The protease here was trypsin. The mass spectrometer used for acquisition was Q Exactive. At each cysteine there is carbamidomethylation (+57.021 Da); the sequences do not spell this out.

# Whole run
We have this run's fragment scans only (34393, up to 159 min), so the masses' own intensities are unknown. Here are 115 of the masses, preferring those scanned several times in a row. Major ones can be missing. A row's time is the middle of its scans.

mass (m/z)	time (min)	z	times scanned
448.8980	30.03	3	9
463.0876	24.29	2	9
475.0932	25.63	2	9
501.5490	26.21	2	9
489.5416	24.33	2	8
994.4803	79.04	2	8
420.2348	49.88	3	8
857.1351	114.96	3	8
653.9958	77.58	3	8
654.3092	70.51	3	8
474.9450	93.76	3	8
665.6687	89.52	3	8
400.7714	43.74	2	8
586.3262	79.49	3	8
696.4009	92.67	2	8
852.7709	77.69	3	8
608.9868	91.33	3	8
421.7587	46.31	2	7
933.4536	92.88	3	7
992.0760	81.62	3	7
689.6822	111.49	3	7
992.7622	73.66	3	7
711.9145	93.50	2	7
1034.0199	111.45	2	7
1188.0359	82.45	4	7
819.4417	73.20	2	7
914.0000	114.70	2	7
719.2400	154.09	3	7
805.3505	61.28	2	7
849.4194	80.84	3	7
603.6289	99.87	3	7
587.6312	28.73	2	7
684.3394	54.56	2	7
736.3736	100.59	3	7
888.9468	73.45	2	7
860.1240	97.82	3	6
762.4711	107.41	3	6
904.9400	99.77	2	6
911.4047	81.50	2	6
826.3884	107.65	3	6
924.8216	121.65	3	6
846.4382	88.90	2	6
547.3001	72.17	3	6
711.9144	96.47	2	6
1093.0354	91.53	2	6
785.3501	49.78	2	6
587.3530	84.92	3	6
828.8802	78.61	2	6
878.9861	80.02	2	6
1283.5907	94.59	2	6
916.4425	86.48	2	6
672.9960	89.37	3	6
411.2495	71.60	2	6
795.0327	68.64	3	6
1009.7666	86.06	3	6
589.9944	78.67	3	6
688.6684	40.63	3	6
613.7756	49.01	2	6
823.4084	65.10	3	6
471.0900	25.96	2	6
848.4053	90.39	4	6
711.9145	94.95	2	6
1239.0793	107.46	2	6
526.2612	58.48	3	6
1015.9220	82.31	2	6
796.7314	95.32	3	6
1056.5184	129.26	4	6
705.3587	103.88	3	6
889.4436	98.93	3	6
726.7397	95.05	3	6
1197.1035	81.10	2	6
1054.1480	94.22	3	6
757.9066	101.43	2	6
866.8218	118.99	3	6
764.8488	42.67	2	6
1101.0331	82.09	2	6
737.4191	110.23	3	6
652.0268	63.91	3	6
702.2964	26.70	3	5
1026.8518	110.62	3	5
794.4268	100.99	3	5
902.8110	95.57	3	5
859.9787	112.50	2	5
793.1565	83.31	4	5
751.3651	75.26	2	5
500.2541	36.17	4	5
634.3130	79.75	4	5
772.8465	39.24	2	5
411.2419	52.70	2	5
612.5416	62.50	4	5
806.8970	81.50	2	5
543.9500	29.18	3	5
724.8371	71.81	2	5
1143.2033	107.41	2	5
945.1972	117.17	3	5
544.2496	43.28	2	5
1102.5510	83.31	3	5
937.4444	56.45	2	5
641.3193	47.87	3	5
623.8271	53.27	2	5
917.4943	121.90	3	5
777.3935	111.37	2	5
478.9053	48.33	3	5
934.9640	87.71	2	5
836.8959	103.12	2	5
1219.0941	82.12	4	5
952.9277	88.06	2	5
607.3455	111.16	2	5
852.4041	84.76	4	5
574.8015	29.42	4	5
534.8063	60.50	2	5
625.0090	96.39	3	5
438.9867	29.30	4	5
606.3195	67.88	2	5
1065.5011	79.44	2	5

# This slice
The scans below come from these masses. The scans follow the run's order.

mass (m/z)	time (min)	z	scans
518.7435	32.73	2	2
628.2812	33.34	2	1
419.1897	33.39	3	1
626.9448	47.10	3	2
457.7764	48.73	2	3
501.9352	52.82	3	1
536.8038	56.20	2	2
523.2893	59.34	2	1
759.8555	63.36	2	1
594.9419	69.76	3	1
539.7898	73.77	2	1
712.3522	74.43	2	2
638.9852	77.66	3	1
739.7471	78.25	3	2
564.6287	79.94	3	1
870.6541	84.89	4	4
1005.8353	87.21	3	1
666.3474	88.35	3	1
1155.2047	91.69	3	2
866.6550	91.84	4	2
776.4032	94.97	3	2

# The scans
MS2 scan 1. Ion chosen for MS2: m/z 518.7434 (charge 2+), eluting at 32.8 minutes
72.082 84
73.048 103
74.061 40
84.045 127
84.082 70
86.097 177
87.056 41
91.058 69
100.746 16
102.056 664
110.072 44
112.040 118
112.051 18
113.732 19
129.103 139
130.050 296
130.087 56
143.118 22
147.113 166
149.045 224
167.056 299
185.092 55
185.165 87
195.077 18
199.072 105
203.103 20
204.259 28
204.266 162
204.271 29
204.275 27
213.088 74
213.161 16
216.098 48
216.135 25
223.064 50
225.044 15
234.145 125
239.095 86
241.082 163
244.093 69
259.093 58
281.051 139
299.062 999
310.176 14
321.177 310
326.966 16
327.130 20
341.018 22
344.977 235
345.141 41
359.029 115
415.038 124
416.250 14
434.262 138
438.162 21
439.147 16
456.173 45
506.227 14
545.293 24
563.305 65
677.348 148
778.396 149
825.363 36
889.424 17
Annotated peaks: immonium T = 74.061, immonium E-H2O = 84.045, immonium K-NH3 = 84.082, immonium L/I = 86.097, immonium N = 87.056, a1 = 102.056, y1-H2O = 129.103, b1 = 130.050, y1-NH3 = 130.087, y1 = 147.113, y2-H2O = 216.135, y2 = 234.145, b2-H2O = 241.082, b2 = 259.093, y3 = 321.177, internal-ETN-H2O = 327.130, internal-ETN = 345.141, y4-H2O = 416.250, y4 = 434.262, b4-H2O = 456.173, y5-H2O = 545.293, y5 = 563.305, y6 = 677.348, y7 = 778.396, y8-H2O = 889.424
Rank 1: (+42.01)-SETNELSSK - very high

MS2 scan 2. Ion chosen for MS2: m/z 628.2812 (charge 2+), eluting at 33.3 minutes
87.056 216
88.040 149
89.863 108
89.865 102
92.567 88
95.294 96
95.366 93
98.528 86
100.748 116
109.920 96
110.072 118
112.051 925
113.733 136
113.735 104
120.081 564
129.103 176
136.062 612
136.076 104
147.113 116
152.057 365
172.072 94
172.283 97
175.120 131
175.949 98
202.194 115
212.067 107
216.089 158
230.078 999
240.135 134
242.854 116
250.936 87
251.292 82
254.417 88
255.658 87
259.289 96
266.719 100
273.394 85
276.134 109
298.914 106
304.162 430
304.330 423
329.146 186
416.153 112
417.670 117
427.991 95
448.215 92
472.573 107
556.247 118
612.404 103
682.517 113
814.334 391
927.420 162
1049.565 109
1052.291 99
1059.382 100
Annotated peaks: immonium N = 87.056, a1 = 88.040, immonium H = 110.072, y1 = 175.120, b2-H2O = 212.067, b2 = 230.078, y2 = 304.162, b3 = 329.146, y4 = 556.247, y6 = 814.334, y7 = 927.420
Rank 1: DNVLEEHDER - very high

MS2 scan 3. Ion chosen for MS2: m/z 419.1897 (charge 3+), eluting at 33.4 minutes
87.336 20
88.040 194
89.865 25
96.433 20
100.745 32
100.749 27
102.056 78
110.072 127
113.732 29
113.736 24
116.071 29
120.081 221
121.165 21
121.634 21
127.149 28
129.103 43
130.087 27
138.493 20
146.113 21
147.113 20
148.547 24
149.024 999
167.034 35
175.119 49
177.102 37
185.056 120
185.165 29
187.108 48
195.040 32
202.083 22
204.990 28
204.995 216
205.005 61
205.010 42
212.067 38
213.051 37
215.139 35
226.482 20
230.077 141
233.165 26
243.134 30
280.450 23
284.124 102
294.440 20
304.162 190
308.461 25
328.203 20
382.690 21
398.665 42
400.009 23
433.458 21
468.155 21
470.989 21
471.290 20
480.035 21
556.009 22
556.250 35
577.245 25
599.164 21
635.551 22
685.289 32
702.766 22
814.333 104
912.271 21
The same neutral mass as scan 2, at another charge and at about the same time. Shared peaks include that scan's b2, y1, y2, y4 and y6.
Annotated peaks: a1 = 88.040, immonium E = 102.056, immonium H = 110.072, y1 = 175.119, a2 = 202.083, b2-H2O = 212.067, b2-NH3 = 213.051, b2 = 230.077, y2 = 304.162, y6-H2O^2+ = 398.665, y4 = 556.250, y5 = 685.289, y6 = 814.333
Rank 1: DNVLEEHDER - very high

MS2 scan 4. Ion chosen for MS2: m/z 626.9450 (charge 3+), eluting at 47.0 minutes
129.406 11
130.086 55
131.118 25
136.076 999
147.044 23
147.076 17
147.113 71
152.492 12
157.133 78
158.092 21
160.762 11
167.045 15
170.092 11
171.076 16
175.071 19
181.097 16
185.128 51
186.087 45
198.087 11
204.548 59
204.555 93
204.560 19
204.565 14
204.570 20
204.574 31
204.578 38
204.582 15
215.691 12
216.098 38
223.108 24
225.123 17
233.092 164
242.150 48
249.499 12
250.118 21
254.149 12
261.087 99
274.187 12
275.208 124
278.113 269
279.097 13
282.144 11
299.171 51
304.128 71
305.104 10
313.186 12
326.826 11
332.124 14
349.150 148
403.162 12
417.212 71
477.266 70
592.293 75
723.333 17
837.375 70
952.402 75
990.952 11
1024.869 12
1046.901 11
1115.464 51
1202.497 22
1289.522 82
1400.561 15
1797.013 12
Annotated peaks: y1-NH3 = 130.086, immonium Y = 136.076, internal-SS-CO = 147.076, y1 = 147.113, internal-AL-CO = 157.133, internal-NA-CO = 158.092, internal-SS = 175.071, internal-AL = 185.128, internal-NA = 186.087, internal-QS-H2O = 198.087, internal-QS = 216.098, internal-LQ = 242.150, a2 = 250.118, b2-NH3 = 261.087, y2 = 275.208, b2 = 278.113, internal-YD = 279.097, internal-NAL = 299.171, internal-ALQ = 313.186, b3-NH3 = 332.124, b3 = 349.150, y4 = 477.266, y5 = 592.293, y6 = 723.333, y7 = 837.375, y8 = 952.402, y9 = 1115.464, y10 = 1202.497, y11 = 1289.522, y12-NH3 = 1400.561
Rank 1: YNALQSSYDNMDSDKK - very high

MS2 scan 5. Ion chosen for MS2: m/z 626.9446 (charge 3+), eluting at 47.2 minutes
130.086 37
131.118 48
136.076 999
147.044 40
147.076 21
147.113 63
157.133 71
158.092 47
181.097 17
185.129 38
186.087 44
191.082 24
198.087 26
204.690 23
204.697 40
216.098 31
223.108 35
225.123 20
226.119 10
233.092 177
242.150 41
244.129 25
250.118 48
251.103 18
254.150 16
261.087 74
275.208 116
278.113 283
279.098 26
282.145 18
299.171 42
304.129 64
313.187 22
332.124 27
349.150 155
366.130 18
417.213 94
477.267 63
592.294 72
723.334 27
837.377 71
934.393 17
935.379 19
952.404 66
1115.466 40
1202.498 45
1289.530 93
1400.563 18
Same precursor as scan 4 and at about the same time. The peaks in common include scan 4's y4, y5, y6, y7, y8, y9, y10 and y11.
Annotated peaks: y1-NH3 = 130.086, immonium Y = 136.076, y1 = 147.113, internal-AL-CO = 157.133, internal-NA-CO = 158.092, internal-AL = 185.129, internal-NA = 186.087, internal-QS-H2O = 198.087, internal-QS = 216.098, internal-SY-CO = 223.108, internal-SY-H2O = 233.092, internal-LQ = 242.150, internal-DK = 244.129, a2 = 250.118, internal-SY = 251.103, b2-NH3 = 261.087, y2 = 275.208, b2 = 278.113, internal-YD = 279.098, internal-NAL = 299.171, internal-ALQ = 313.187, b3-NH3 = 332.124, b3 = 349.150, internal-SYD = 366.130, y4 = 477.267, y5 = 592.294, y6 = 723.334, y7 = 837.377, y8-H2O = 934.393, y8-NH3 = 935.379, y8 = 952.404, y9 = 1115.466, y10 = 1202.498, y11 = 1289.530, y12-NH3 = 1400.563
Rank 1: YNALQSSYDNMDSDKK - very high

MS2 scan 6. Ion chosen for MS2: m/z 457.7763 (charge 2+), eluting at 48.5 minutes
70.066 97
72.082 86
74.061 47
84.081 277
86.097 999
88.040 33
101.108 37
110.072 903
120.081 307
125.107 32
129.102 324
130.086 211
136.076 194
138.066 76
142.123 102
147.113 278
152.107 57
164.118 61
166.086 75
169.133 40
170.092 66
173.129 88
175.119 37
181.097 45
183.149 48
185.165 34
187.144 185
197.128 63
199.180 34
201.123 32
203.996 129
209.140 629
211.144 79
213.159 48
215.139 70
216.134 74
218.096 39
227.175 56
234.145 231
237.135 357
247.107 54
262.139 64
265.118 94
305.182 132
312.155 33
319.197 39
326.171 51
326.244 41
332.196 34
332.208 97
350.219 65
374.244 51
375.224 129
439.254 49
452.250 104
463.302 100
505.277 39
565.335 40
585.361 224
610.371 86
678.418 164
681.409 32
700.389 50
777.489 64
Annotated peaks: immonium V = 72.082, immonium K-NH3 = 84.081, immonium L/I = 86.097, immonium K = 101.108, immonium H = 110.072, immonium F = 120.081, y1-H2O = 129.102, y1-NH3 = 130.086, y1 = 147.113, internal-VL-CO = 185.165, internal-LL-CO = 199.180, a2 = 209.140, internal-VL = 213.159, y2-H2O = 216.134, internal-LL = 227.175, y2 = 234.145, b2 = 237.135, y3 = 305.182, internal-VLL = 326.244, internal-LFA = 332.196, b3-H2O = 332.208, b3 = 350.219, internal-LLF = 374.244, y4 = 452.250, b4 = 463.302, y5 = 565.335, b5 = 610.371, y6 = 678.418, b6 = 681.409, y7 = 777.489
Rank 1: HVLLFASK - very high

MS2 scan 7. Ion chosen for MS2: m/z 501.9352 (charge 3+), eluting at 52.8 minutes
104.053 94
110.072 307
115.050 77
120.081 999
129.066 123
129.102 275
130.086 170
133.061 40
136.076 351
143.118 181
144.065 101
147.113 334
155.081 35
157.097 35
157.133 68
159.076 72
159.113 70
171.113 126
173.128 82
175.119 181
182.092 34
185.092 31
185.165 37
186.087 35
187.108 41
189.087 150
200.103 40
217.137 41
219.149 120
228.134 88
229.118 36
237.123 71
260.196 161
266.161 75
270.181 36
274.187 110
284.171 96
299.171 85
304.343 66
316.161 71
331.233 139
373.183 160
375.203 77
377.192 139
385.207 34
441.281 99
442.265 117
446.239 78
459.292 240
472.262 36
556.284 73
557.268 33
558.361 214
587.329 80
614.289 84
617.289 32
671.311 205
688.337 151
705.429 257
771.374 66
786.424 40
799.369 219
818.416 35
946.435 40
Annotated peaks: internal-GG = 115.050, immonium F = 120.081, y1-H2O = 129.102, y1-NH3 = 130.086, y1 = 147.113, internal-PS-CO = 157.097, internal-PS = 185.092, internal-GQ = 186.087, a2 = 189.087, internal-QA = 200.103, internal-VQ = 228.134, y2 = 260.196, internal-VQA = 299.171, y3 = 331.233, b3 = 373.183, internal-QFV = 375.203, y4-H2O = 441.281, y4-NH3 = 442.265, internal-FVQA = 446.239, y4 = 459.292, b5 = 557.268, y5 = 558.361, b6 = 614.289, b7 = 671.311, y6 = 705.429, a8 = 771.374, b8 = 799.369, b9 = 946.435
Rank 1: DTRPSGGQFVQALK - very high

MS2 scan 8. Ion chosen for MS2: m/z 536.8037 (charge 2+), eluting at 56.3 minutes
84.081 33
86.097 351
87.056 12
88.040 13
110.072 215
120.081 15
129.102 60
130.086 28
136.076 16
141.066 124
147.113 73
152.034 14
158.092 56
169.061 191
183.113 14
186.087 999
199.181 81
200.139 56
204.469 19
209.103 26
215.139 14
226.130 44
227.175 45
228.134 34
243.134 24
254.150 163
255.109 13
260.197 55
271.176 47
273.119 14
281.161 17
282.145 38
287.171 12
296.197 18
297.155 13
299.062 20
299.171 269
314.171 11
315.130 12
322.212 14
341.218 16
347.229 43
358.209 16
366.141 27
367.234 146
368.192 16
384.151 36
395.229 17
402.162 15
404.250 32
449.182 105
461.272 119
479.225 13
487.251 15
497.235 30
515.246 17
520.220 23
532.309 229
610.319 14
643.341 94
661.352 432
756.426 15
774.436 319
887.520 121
Annotated peaks: immonium K-NH3 = 84.081, immonium L/I = 86.097, immonium N = 87.056, y1-H2O = 129.102, y1-NH3 = 130.086, y1 = 147.113, a2 = 158.092, b2-NH3 = 169.061, b2 = 186.087, internal-LI-CO = 199.181, internal-IE-CO = 215.139, internal-LI = 227.175, internal-IE = 243.134, a3 = 271.176, b3-H2O = 281.161, b3-NH3 = 282.145, b3 = 299.171, internal-IEA = 314.171, b4-NH3 = 395.229, y4 = 461.272, y5 = 532.309, y6-H2O = 643.341, y6 = 661.352, y7-H2O = 756.426, y7 = 774.436, y8 = 887.520
Rank 1: QGLIEAISNK - high

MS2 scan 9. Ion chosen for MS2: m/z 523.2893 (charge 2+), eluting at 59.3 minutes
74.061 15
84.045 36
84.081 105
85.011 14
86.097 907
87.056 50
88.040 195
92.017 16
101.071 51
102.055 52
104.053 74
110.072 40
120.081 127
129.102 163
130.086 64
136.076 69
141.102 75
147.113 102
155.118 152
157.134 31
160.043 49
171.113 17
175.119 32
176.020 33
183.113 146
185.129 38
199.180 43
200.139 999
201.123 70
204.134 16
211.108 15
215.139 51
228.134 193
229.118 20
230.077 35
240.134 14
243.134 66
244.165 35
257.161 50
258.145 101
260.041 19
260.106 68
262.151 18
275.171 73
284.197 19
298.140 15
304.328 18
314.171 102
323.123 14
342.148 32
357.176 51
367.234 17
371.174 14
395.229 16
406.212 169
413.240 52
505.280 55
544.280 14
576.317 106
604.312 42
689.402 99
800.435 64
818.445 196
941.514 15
Annotated peaks: none
Rank 1: no confident match

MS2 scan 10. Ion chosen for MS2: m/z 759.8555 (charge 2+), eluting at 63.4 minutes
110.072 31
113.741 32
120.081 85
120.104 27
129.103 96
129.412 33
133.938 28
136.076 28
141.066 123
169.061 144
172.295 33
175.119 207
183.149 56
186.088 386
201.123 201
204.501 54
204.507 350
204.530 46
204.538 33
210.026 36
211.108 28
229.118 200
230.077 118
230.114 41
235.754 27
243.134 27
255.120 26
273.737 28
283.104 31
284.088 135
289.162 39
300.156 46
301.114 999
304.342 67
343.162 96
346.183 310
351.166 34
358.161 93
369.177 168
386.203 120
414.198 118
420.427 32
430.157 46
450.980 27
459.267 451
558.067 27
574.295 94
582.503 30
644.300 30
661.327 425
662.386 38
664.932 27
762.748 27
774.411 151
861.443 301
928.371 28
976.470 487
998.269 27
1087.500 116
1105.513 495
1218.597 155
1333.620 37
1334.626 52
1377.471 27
Annotated peaks: b2-NH3 = 169.061, y1 = 175.119, b2 = 186.088, internal-SI = 201.123, internal-DL = 229.118, internal-ND = 230.077, internal-LE = 243.134, b3-H2O = 283.104, b3-NH3 = 284.088, y2 = 289.162, b3 = 301.114, internal-NDL = 343.162, y3 = 346.183, internal-DLE = 358.161, a4 = 386.203, b4 = 414.198, y4 = 459.267, y5 = 574.295, y6-NH3 = 644.300, y6 = 661.327, y7 = 774.411, y8 = 861.443, y9 = 976.470, y10-H2O = 1087.500, y10 = 1105.513, y11 = 1218.597, y12 = 1333.620, y12 M+1 = 1334.626
Rank 1: ANDLEDSISDIGNR - very high

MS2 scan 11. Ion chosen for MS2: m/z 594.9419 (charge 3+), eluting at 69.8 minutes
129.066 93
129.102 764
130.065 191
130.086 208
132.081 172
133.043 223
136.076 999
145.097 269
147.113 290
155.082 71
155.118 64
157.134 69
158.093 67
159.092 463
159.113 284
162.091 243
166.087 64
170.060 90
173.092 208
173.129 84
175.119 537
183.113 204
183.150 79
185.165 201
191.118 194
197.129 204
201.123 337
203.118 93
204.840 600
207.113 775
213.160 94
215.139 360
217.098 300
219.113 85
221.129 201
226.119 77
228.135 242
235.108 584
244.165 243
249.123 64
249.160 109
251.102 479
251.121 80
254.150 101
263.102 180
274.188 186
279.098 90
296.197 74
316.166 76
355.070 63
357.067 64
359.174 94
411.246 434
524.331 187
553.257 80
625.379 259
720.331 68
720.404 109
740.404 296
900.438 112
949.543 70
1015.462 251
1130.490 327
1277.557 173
Annotated peaks: immonium C(cam) = 133.043, y1-NH3 = 158.093, y1 = 175.119, a2 = 207.113, b2-H2O = 217.098, b2 = 235.108, y2 = 274.188, b3-H2O = 316.166, y3 = 411.246, y4 = 524.331, y5 = 625.379, y6 = 740.404, y7 = 900.438, y8 = 1015.462, y9 = 1130.490, y10 = 1277.557
Rank 1: FSVTAFDDCDTIHVR - very high

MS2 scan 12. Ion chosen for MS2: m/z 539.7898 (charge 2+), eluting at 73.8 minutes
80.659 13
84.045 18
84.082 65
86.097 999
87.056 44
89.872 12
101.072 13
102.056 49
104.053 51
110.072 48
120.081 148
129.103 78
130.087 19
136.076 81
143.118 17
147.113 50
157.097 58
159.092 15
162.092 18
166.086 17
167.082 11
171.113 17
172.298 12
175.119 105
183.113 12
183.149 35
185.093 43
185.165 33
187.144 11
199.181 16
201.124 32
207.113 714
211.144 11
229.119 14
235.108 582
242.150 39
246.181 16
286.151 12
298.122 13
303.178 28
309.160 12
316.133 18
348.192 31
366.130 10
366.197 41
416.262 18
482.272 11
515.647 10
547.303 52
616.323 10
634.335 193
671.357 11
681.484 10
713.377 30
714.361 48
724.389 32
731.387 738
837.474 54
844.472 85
Annotated peaks: immonium Q-NH3 = 84.045, immonium L/I = 86.097, immonium Q = 101.072, immonium M = 104.053, immonium F = 120.081, internal-PS-CO = 157.097, internal-PS-H2O = 167.082, y1 = 175.119, internal-LP-CO = 183.149, internal-PS = 185.093, a2 = 207.113, internal-LP = 211.144, b2 = 235.108, internal-LQ = 242.150, y2-NH3 = 286.151, internal-PSM-H2O = 298.122, y2 = 303.178, y5-NH3^2+ = 309.160, internal-PSM = 316.133, b3 = 348.192, y6^2+ = 366.197, y3 = 416.262, y4 = 547.303, y5-H2O = 616.323, y5 = 634.335, y6-H2O = 713.377, y6-NH3 = 714.361, y6 = 731.387, y7 = 844.472
Rank 1: SFLPSMLQR - very high

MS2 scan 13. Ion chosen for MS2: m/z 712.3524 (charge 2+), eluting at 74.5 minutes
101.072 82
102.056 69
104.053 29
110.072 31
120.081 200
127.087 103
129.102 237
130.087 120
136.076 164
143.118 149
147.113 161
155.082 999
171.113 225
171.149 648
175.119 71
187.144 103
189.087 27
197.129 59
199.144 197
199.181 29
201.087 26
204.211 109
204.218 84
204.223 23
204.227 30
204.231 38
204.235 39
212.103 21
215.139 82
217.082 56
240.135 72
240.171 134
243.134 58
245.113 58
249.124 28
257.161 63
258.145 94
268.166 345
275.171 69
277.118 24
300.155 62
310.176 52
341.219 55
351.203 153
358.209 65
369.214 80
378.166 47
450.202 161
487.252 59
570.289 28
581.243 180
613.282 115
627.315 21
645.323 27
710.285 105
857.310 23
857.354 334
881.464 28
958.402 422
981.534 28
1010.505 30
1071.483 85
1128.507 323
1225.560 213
Annotated peaks: none
Rank 1: none found

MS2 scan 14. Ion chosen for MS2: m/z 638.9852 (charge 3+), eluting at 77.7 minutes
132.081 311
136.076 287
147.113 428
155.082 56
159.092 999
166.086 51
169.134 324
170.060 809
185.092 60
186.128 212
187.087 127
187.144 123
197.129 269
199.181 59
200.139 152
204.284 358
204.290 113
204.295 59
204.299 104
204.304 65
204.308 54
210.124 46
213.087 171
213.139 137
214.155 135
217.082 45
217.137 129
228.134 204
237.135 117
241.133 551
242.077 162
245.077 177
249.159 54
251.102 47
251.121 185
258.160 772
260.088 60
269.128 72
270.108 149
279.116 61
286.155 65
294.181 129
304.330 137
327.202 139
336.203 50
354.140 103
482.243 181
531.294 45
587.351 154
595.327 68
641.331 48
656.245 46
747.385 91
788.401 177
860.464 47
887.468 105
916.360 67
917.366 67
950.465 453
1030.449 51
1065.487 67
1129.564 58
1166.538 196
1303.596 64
Annotated peaks: y1 = 147.113, immonium W = 159.092, a2 = 258.160, b2 = 286.155, y2 = 294.181, internal-VQV = 327.202, internal-VVH = 336.203, internal-HTD = 354.140, y4 = 482.243, y5 = 595.327, y8 = 950.465, y9 = 1065.487, y10 = 1166.538, y11 = 1303.596
Rank 1: WVQVVHTDPEELGMFK - very high
Likely also present: QMHGDSPYLIMFGPDICGPGTKK/4 at m/z 638.06, with y6 = 587.351, b6 = 656.245, y7 = 747.385, y8 = 860.464, b8 = 916.360, y11 = 1129.564

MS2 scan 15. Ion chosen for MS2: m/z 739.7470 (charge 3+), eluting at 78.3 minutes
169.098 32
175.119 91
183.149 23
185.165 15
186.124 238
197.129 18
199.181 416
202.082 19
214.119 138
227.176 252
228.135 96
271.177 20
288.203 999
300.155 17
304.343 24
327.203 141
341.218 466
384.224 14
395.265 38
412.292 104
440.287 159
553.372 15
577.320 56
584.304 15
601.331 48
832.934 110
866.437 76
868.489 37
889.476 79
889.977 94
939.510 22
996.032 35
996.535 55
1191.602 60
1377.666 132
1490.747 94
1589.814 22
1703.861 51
Annotated peaks: y1 = 175.119, internal-NV-CO = 186.124, a2 = 199.181, internal-NV = 214.119, b2 = 227.176, internal-IN = 228.135, y2-NH3 = 271.177, y2 = 288.203, internal-IGE = 300.155, internal-INV = 327.203, b3 = 341.218, internal-NVIG = 384.224, a4 = 412.292, b4 = 440.287, b5 = 553.372, y10^2+ = 577.320, y5-NH3 = 584.304, y5 = 601.331, y15^2+ = 832.934, y8 = 868.489, y16^2+ = 889.476, y16^2+ M+1 = 889.977, y18^2+ = 996.032, y18^2+ M+1 = 996.535
Rank 1: IINVIGEPIDERGPIPTDLR - high

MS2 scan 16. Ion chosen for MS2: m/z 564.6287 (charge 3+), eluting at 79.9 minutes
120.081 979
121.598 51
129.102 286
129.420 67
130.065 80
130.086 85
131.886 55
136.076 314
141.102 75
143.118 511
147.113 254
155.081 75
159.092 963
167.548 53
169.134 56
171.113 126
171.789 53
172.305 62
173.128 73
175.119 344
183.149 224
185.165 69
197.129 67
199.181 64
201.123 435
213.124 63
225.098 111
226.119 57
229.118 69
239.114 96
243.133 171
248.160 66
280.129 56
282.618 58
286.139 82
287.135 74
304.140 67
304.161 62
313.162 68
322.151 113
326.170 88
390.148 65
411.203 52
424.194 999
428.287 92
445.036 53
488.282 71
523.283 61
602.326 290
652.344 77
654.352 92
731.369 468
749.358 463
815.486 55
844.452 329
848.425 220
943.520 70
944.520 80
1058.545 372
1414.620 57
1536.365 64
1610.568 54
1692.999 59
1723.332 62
Annotated peaks: y1 = 175.119, b2 = 239.114, y2-NH3 = 287.135, y2 = 304.161, internal-PID = 326.170, b4 = 424.194, y4 = 488.282, y5 = 602.326, y6 = 731.369, b7 = 749.358, y7 = 844.452, b8 = 848.425, y8 = 943.520, y8 M+1 = 944.520, y9 = 1058.545
Rank 1: HTGQPIDVIENALER - very high

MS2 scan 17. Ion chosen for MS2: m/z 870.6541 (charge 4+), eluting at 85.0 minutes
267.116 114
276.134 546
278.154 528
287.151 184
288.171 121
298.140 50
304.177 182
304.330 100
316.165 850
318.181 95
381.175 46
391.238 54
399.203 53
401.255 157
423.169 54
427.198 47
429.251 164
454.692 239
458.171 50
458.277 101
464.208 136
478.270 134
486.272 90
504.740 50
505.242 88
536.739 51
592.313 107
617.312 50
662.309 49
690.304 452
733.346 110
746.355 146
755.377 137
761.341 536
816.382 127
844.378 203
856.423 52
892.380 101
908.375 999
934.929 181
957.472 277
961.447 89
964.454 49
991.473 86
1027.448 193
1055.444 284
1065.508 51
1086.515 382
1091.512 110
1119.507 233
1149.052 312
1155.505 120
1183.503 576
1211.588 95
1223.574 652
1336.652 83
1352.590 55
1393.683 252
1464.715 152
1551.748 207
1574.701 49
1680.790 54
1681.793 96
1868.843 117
Annotated peaks: internal-FQ = 276.134, y2 = 278.154, b2-NH3 = 287.151, internal-PEA = 298.140, b2 = 304.177, internal-PAF = 316.165, internal-FLG = 318.181, b6^2+ = 381.175, y3 = 391.238, internal-M(+15.99)FQ = 423.169, internal-PAFL = 429.251, b7^2+ = 454.692, internal-CPEA = 458.171, b3 = 464.208, y4 = 478.270, internal-PAFLG = 486.272, y5 = 592.313, internal-PAFLGM = 617.312, a5 = 662.309, b5 = 690.304, a6 = 733.346, y6 = 755.377, b6 = 761.341, b7-CH4SO = 844.378, y7 = 856.423, b7 = 908.375, y17^2+ = 934.929, y8 = 957.472, y18^2+ = 991.473, a8 = 1027.448, b8 = 1055.444, y9 = 1086.515, y20-H2O^2+ = 1091.512, b9-CH4SO = 1119.507, y21^2+ = 1149.052, a9 = 1155.505, b9 = 1183.503, y10 = 1223.574, y11 = 1336.652, y12 = 1393.683, y13 = 1464.715, y14 = 1551.748, y15 = 1680.790, y15 M+1 = 1681.793, y17 = 1868.843
Rank 1: FRCPEAM(+15.99)FQPAFLGMESAGIHETTYNSIMK - very high

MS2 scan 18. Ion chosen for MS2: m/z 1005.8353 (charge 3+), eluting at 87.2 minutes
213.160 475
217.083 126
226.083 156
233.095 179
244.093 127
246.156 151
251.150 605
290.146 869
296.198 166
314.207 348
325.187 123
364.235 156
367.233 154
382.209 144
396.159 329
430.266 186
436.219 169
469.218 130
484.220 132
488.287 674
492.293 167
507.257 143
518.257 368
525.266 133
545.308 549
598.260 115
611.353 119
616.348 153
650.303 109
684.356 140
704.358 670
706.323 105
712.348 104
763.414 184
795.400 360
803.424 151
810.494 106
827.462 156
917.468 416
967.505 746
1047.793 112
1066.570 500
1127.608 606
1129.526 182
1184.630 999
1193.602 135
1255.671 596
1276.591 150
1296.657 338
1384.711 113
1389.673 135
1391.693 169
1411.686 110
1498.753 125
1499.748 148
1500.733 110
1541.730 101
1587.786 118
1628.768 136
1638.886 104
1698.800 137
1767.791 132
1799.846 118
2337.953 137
Annotated peaks: internal-VI = 213.160, internal-TD = 217.083, internal-NE-H2O = 226.083, internal-NE = 244.093, b2 = 251.150, y2 = 290.146, internal-PLN = 325.187, b3 = 364.235, internal-GPLN = 382.209, b4 = 492.293, y4 = 518.257, y6 = 704.358, b7 = 795.400, y7 = 803.424, y8 = 917.468, y10 = 1127.608, b10 = 1129.526, y11 = 1184.630, y12 = 1255.671, b11 = 1276.591, y13 = 1384.711, b12 = 1389.673, y14 = 1498.753, y14 M+1 = 1499.748
Rank 1: LHLQSTDYGNFLQNEAGPLNVSVIDDR - very high

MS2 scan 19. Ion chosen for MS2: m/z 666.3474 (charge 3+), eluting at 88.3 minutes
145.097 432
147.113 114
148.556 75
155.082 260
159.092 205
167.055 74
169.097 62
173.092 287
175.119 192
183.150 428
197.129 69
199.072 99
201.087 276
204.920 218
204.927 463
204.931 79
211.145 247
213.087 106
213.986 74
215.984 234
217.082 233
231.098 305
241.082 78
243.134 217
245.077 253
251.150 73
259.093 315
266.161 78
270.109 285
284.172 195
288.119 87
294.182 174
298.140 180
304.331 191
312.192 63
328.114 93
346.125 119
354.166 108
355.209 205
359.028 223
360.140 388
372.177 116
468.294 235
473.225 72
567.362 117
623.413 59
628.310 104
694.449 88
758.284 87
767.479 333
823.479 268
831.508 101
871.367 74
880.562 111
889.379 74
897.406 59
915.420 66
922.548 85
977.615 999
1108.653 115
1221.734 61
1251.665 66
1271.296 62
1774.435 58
Annotated peaks: a2 = 145.097, y1 = 147.113, b2-H2O = 155.082, b2 = 173.092, y2-H2O = 266.161, b3-H2O = 270.109, y2 = 284.172, b3 = 288.119, internal-PLT-H2O = 294.182, internal-PLT = 312.192, internal-TDE-H2O = 328.114, internal-TDE = 346.125, internal-EEL-H2O = 354.166, y3 = 355.209, internal-ETE = 360.140, internal-EEL = 372.177, y4 = 468.294, internal-TEEL = 473.225, y5 = 567.362, internal-PLTVVL = 623.413, b7-H2O = 758.284, y7 = 767.479, b8-H2O = 871.367, y8 = 880.562, b8 = 889.379, y9 = 977.615, y10 = 1108.653, y11 = 1221.734
Rank 1: ATDETEELMPLTVVLAHK - very high

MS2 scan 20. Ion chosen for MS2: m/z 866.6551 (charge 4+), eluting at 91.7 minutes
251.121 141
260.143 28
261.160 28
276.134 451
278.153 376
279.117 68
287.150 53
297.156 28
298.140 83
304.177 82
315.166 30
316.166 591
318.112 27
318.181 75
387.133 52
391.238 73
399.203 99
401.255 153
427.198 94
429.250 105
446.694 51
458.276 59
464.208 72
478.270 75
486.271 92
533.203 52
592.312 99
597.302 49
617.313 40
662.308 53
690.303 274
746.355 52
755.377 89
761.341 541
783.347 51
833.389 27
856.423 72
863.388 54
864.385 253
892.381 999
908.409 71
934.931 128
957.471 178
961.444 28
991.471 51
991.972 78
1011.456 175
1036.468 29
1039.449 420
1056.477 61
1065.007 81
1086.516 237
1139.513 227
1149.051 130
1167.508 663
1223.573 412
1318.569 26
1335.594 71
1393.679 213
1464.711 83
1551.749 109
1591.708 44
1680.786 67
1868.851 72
Compared with scan 17, this peptide measures about 16.00 Da lighter. The peaks in common include that scan's y12, y13, y14, y15, y17, y17^2+, y18^2+ and y21^2+. Moved by the same mass, divided by the ion's charge: scan 17's b7 to 892.381, b7^2+ to 446.694, b8 to 1039.449, b9 to 1167.508.
Annotated peaks: internal-MF-CO = 251.121, y2-H2O = 260.143, internal-FL = 261.160, internal-FQ = 276.134, y2 = 278.153, internal-MF = 279.117, b2-NH3 = 287.150, internal-QPA = 297.156, internal-PEA = 298.140, b2 = 304.177, internal-NSI = 315.166, internal-PAF = 316.166, internal-GME = 318.112, internal-FLG = 318.181, internal-CPE = 387.133, y3 = 391.238, internal-PAFL = 429.250, b7^2+ = 446.694, b3 = 464.208, y4 = 478.270, internal-PAFLG = 486.271, y5 = 592.312, internal-PAFLGM = 617.313, a5 = 662.308, b5 = 690.303, y6 = 755.377, b6 = 761.341, y7 = 856.423, a7 = 864.385, b7 = 892.381, y17^2+ = 934.931, y8 = 957.471, y18^2+ = 991.471, y18^2+ M+1 = 991.972, a8 = 1011.456, b8 = 1039.449, y19^2+ = 1065.007, y9 = 1086.516, a9 = 1139.513, y21^2+ = 1149.051, b9 = 1167.508, y10 = 1223.573, b11-NH3 = 1318.569, b11 = 1335.594, y12 = 1393.679, y13 = 1464.711, y14 = 1551.749, y15 = 1680.786, y17 = 1868.851
Rank 1: FRCPEAMFQPAFLGMESAGIHETTYNSIMK - very high

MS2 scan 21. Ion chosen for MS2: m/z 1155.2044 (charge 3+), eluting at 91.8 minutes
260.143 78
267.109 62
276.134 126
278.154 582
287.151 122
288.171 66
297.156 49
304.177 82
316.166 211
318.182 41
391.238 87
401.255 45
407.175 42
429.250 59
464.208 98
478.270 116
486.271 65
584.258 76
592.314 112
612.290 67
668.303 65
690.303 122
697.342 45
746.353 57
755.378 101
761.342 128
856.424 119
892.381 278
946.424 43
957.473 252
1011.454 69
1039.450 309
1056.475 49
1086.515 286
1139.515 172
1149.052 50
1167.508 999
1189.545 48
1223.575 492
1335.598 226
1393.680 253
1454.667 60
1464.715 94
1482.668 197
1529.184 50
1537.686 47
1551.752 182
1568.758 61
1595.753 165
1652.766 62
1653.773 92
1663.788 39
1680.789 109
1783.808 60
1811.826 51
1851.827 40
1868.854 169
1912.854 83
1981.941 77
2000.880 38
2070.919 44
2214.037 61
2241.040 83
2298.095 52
The same neutral mass as scan 20, in a different charge state and at about the same time. The peaks in common include that scan's y9, y10, y12, y13, y14, y15, y17 and y21^2+.
Annotated peaks: y2-H2O = 260.143, internal-HE = 267.109, internal-FQ = 276.134, y2 = 278.154, b2-NH3 = 287.151, internal-QPA = 297.156, b2 = 304.177, internal-PAF = 316.166, internal-FLG = 318.182, y3 = 391.238, internal-MFQ = 407.175, internal-PAFL = 429.250, b3 = 464.208, y4 = 478.270, internal-PAFLG = 486.271, b9^2+ = 584.258, y5 = 592.314, y10^2+ = 612.290, b11^2+ = 668.303, b5 = 690.303, y12^2+ = 697.342, y6 = 755.378, b6 = 761.342, y7 = 856.424, b7 = 892.381, y8 = 957.473, a8 = 1011.454, b8 = 1039.450, y9 = 1086.515, a9 = 1139.515, y21^2+ = 1149.052, b9 = 1167.508, b21^2+ = 1189.545, y10 = 1223.575, b11 = 1335.598, y12 = 1393.680, a12 = 1454.667, y13 = 1464.715, b12 = 1482.668, y14 = 1551.752, b13 = 1595.753, b14 = 1652.766, b14 M+1 = 1653.773, y15 = 1680.789, b15 = 1783.808, y16 = 1811.826, y17-NH3 = 1851.827, y17 = 1868.854, b16 = 1912.854, y18 = 1981.941, b18 = 2070.919, b20 = 2241.040
Rank 1: FRCPEAMFQPAFLGMESAGIHETTYNSIMK - very high

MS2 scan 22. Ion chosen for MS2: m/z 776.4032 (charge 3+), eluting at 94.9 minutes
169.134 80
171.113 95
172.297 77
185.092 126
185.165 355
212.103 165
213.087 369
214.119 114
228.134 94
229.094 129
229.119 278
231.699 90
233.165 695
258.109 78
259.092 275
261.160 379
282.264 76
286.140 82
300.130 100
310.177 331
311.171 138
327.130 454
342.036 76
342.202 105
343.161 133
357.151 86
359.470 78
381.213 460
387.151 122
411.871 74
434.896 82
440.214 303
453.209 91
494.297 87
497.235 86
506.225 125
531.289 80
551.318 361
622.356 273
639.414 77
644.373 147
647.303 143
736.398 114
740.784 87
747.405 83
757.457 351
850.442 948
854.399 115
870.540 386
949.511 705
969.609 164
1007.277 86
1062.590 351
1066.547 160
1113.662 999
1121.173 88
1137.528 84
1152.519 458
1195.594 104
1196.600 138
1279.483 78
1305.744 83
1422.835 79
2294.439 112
Annotated peaks: internal-GGL = 228.134, a2 = 233.165, b2 = 261.160, internal-GLD = 286.140, internal-NNA = 300.130, y2 = 310.177, internal-LDI = 342.202, internal-GGLD = 343.161, internal-NNAG = 357.151, y3 = 381.213, internal-EEQ = 387.151, y4 = 494.297, y5 = 551.318, y6 = 622.356, b5 = 647.303, y7 = 736.398, y8 = 850.442, y9 = 949.511, y10 = 1062.590, b10 = 1152.519
Rank 1: FLEEQYGGLDILVNNAGIAYK - very high
Likely also present: DPNLGSVILLENLR/2 at m/z 776.94, with b2 = 213.087, b3 = 327.130, b4 = 440.214, b5 = 497.235, y4 = 531.289, y5 = 644.373, y6 = 757.457, y7 = 870.540, y8 = 969.609, y10 = 1113.662

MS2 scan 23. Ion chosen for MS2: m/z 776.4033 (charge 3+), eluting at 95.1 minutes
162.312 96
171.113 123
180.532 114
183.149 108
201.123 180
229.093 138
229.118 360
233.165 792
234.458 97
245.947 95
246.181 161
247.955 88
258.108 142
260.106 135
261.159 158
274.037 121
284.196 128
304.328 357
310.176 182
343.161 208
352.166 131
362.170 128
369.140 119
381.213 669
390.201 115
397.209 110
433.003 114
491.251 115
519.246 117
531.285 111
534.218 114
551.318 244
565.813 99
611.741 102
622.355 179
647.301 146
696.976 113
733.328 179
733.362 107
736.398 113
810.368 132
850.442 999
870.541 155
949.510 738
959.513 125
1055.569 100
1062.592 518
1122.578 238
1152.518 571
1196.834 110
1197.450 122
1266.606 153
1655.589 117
Same precursor as scan 22 and at about the same time. The peaks in common include scan 22's y2, y3, y5, y6, y7, y8, y9 and y10.
Annotated peaks: internal-GL = 171.113, internal-LD-CO = 201.123, internal-NN = 229.093, internal-LD = 229.118, a2 = 233.165, internal-EQ = 258.108, b2 = 261.159, y2 = 310.176, internal-GGLD = 343.161, y3 = 381.213, b3 = 390.201, a4 = 491.251, b4 = 519.246, y5 = 551.318, y6 = 622.355, b5 = 647.301, y7 = 736.398, b6 = 810.368, y8 = 850.442, y9 = 949.510, y10 = 1062.592, b10 = 1152.518
Rank 1: FLEEQYGGLDILVNNAGIAYK - very high

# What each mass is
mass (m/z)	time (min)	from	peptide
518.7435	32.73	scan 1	(+42.01)-SETNELSSK
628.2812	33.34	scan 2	DNVLEEHDER
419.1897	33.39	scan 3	DNVLEEHDER
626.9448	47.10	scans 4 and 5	YNALQSSYDNMDSDKK
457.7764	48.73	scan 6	HVLLFASK
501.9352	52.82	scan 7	DTRPSGGQFVQALK
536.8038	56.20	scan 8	QGLIEAISNK
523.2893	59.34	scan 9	unlabelled
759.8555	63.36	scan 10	ANDLEDSISDIGNR
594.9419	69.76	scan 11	FSVTAFDDCDTIHVR
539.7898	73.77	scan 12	SFLPSMLQR
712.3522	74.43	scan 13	unlabelled
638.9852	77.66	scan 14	WVQVVHTDPEELGMFK
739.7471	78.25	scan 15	IINVIGEPIDERGPIPTDLR
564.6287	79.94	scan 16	HTGQPIDVIENALER
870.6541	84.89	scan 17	FRCPEAM(+15.99)FQPAFLGMESAGIHETTYNSIMK
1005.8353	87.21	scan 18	LHLQSTDYGNFLQNEAGPLNVSVIDDR
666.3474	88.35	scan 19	ATDETEELMPLTVVLAHK
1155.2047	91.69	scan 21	FRCPEAMFQPAFLGMESAGIHETTYNSIMK
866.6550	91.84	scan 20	FRCPEAMFQPAFLGMESAGIHETTYNSIMK
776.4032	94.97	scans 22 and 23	FLEEQYGGLDILVNNAGIAYK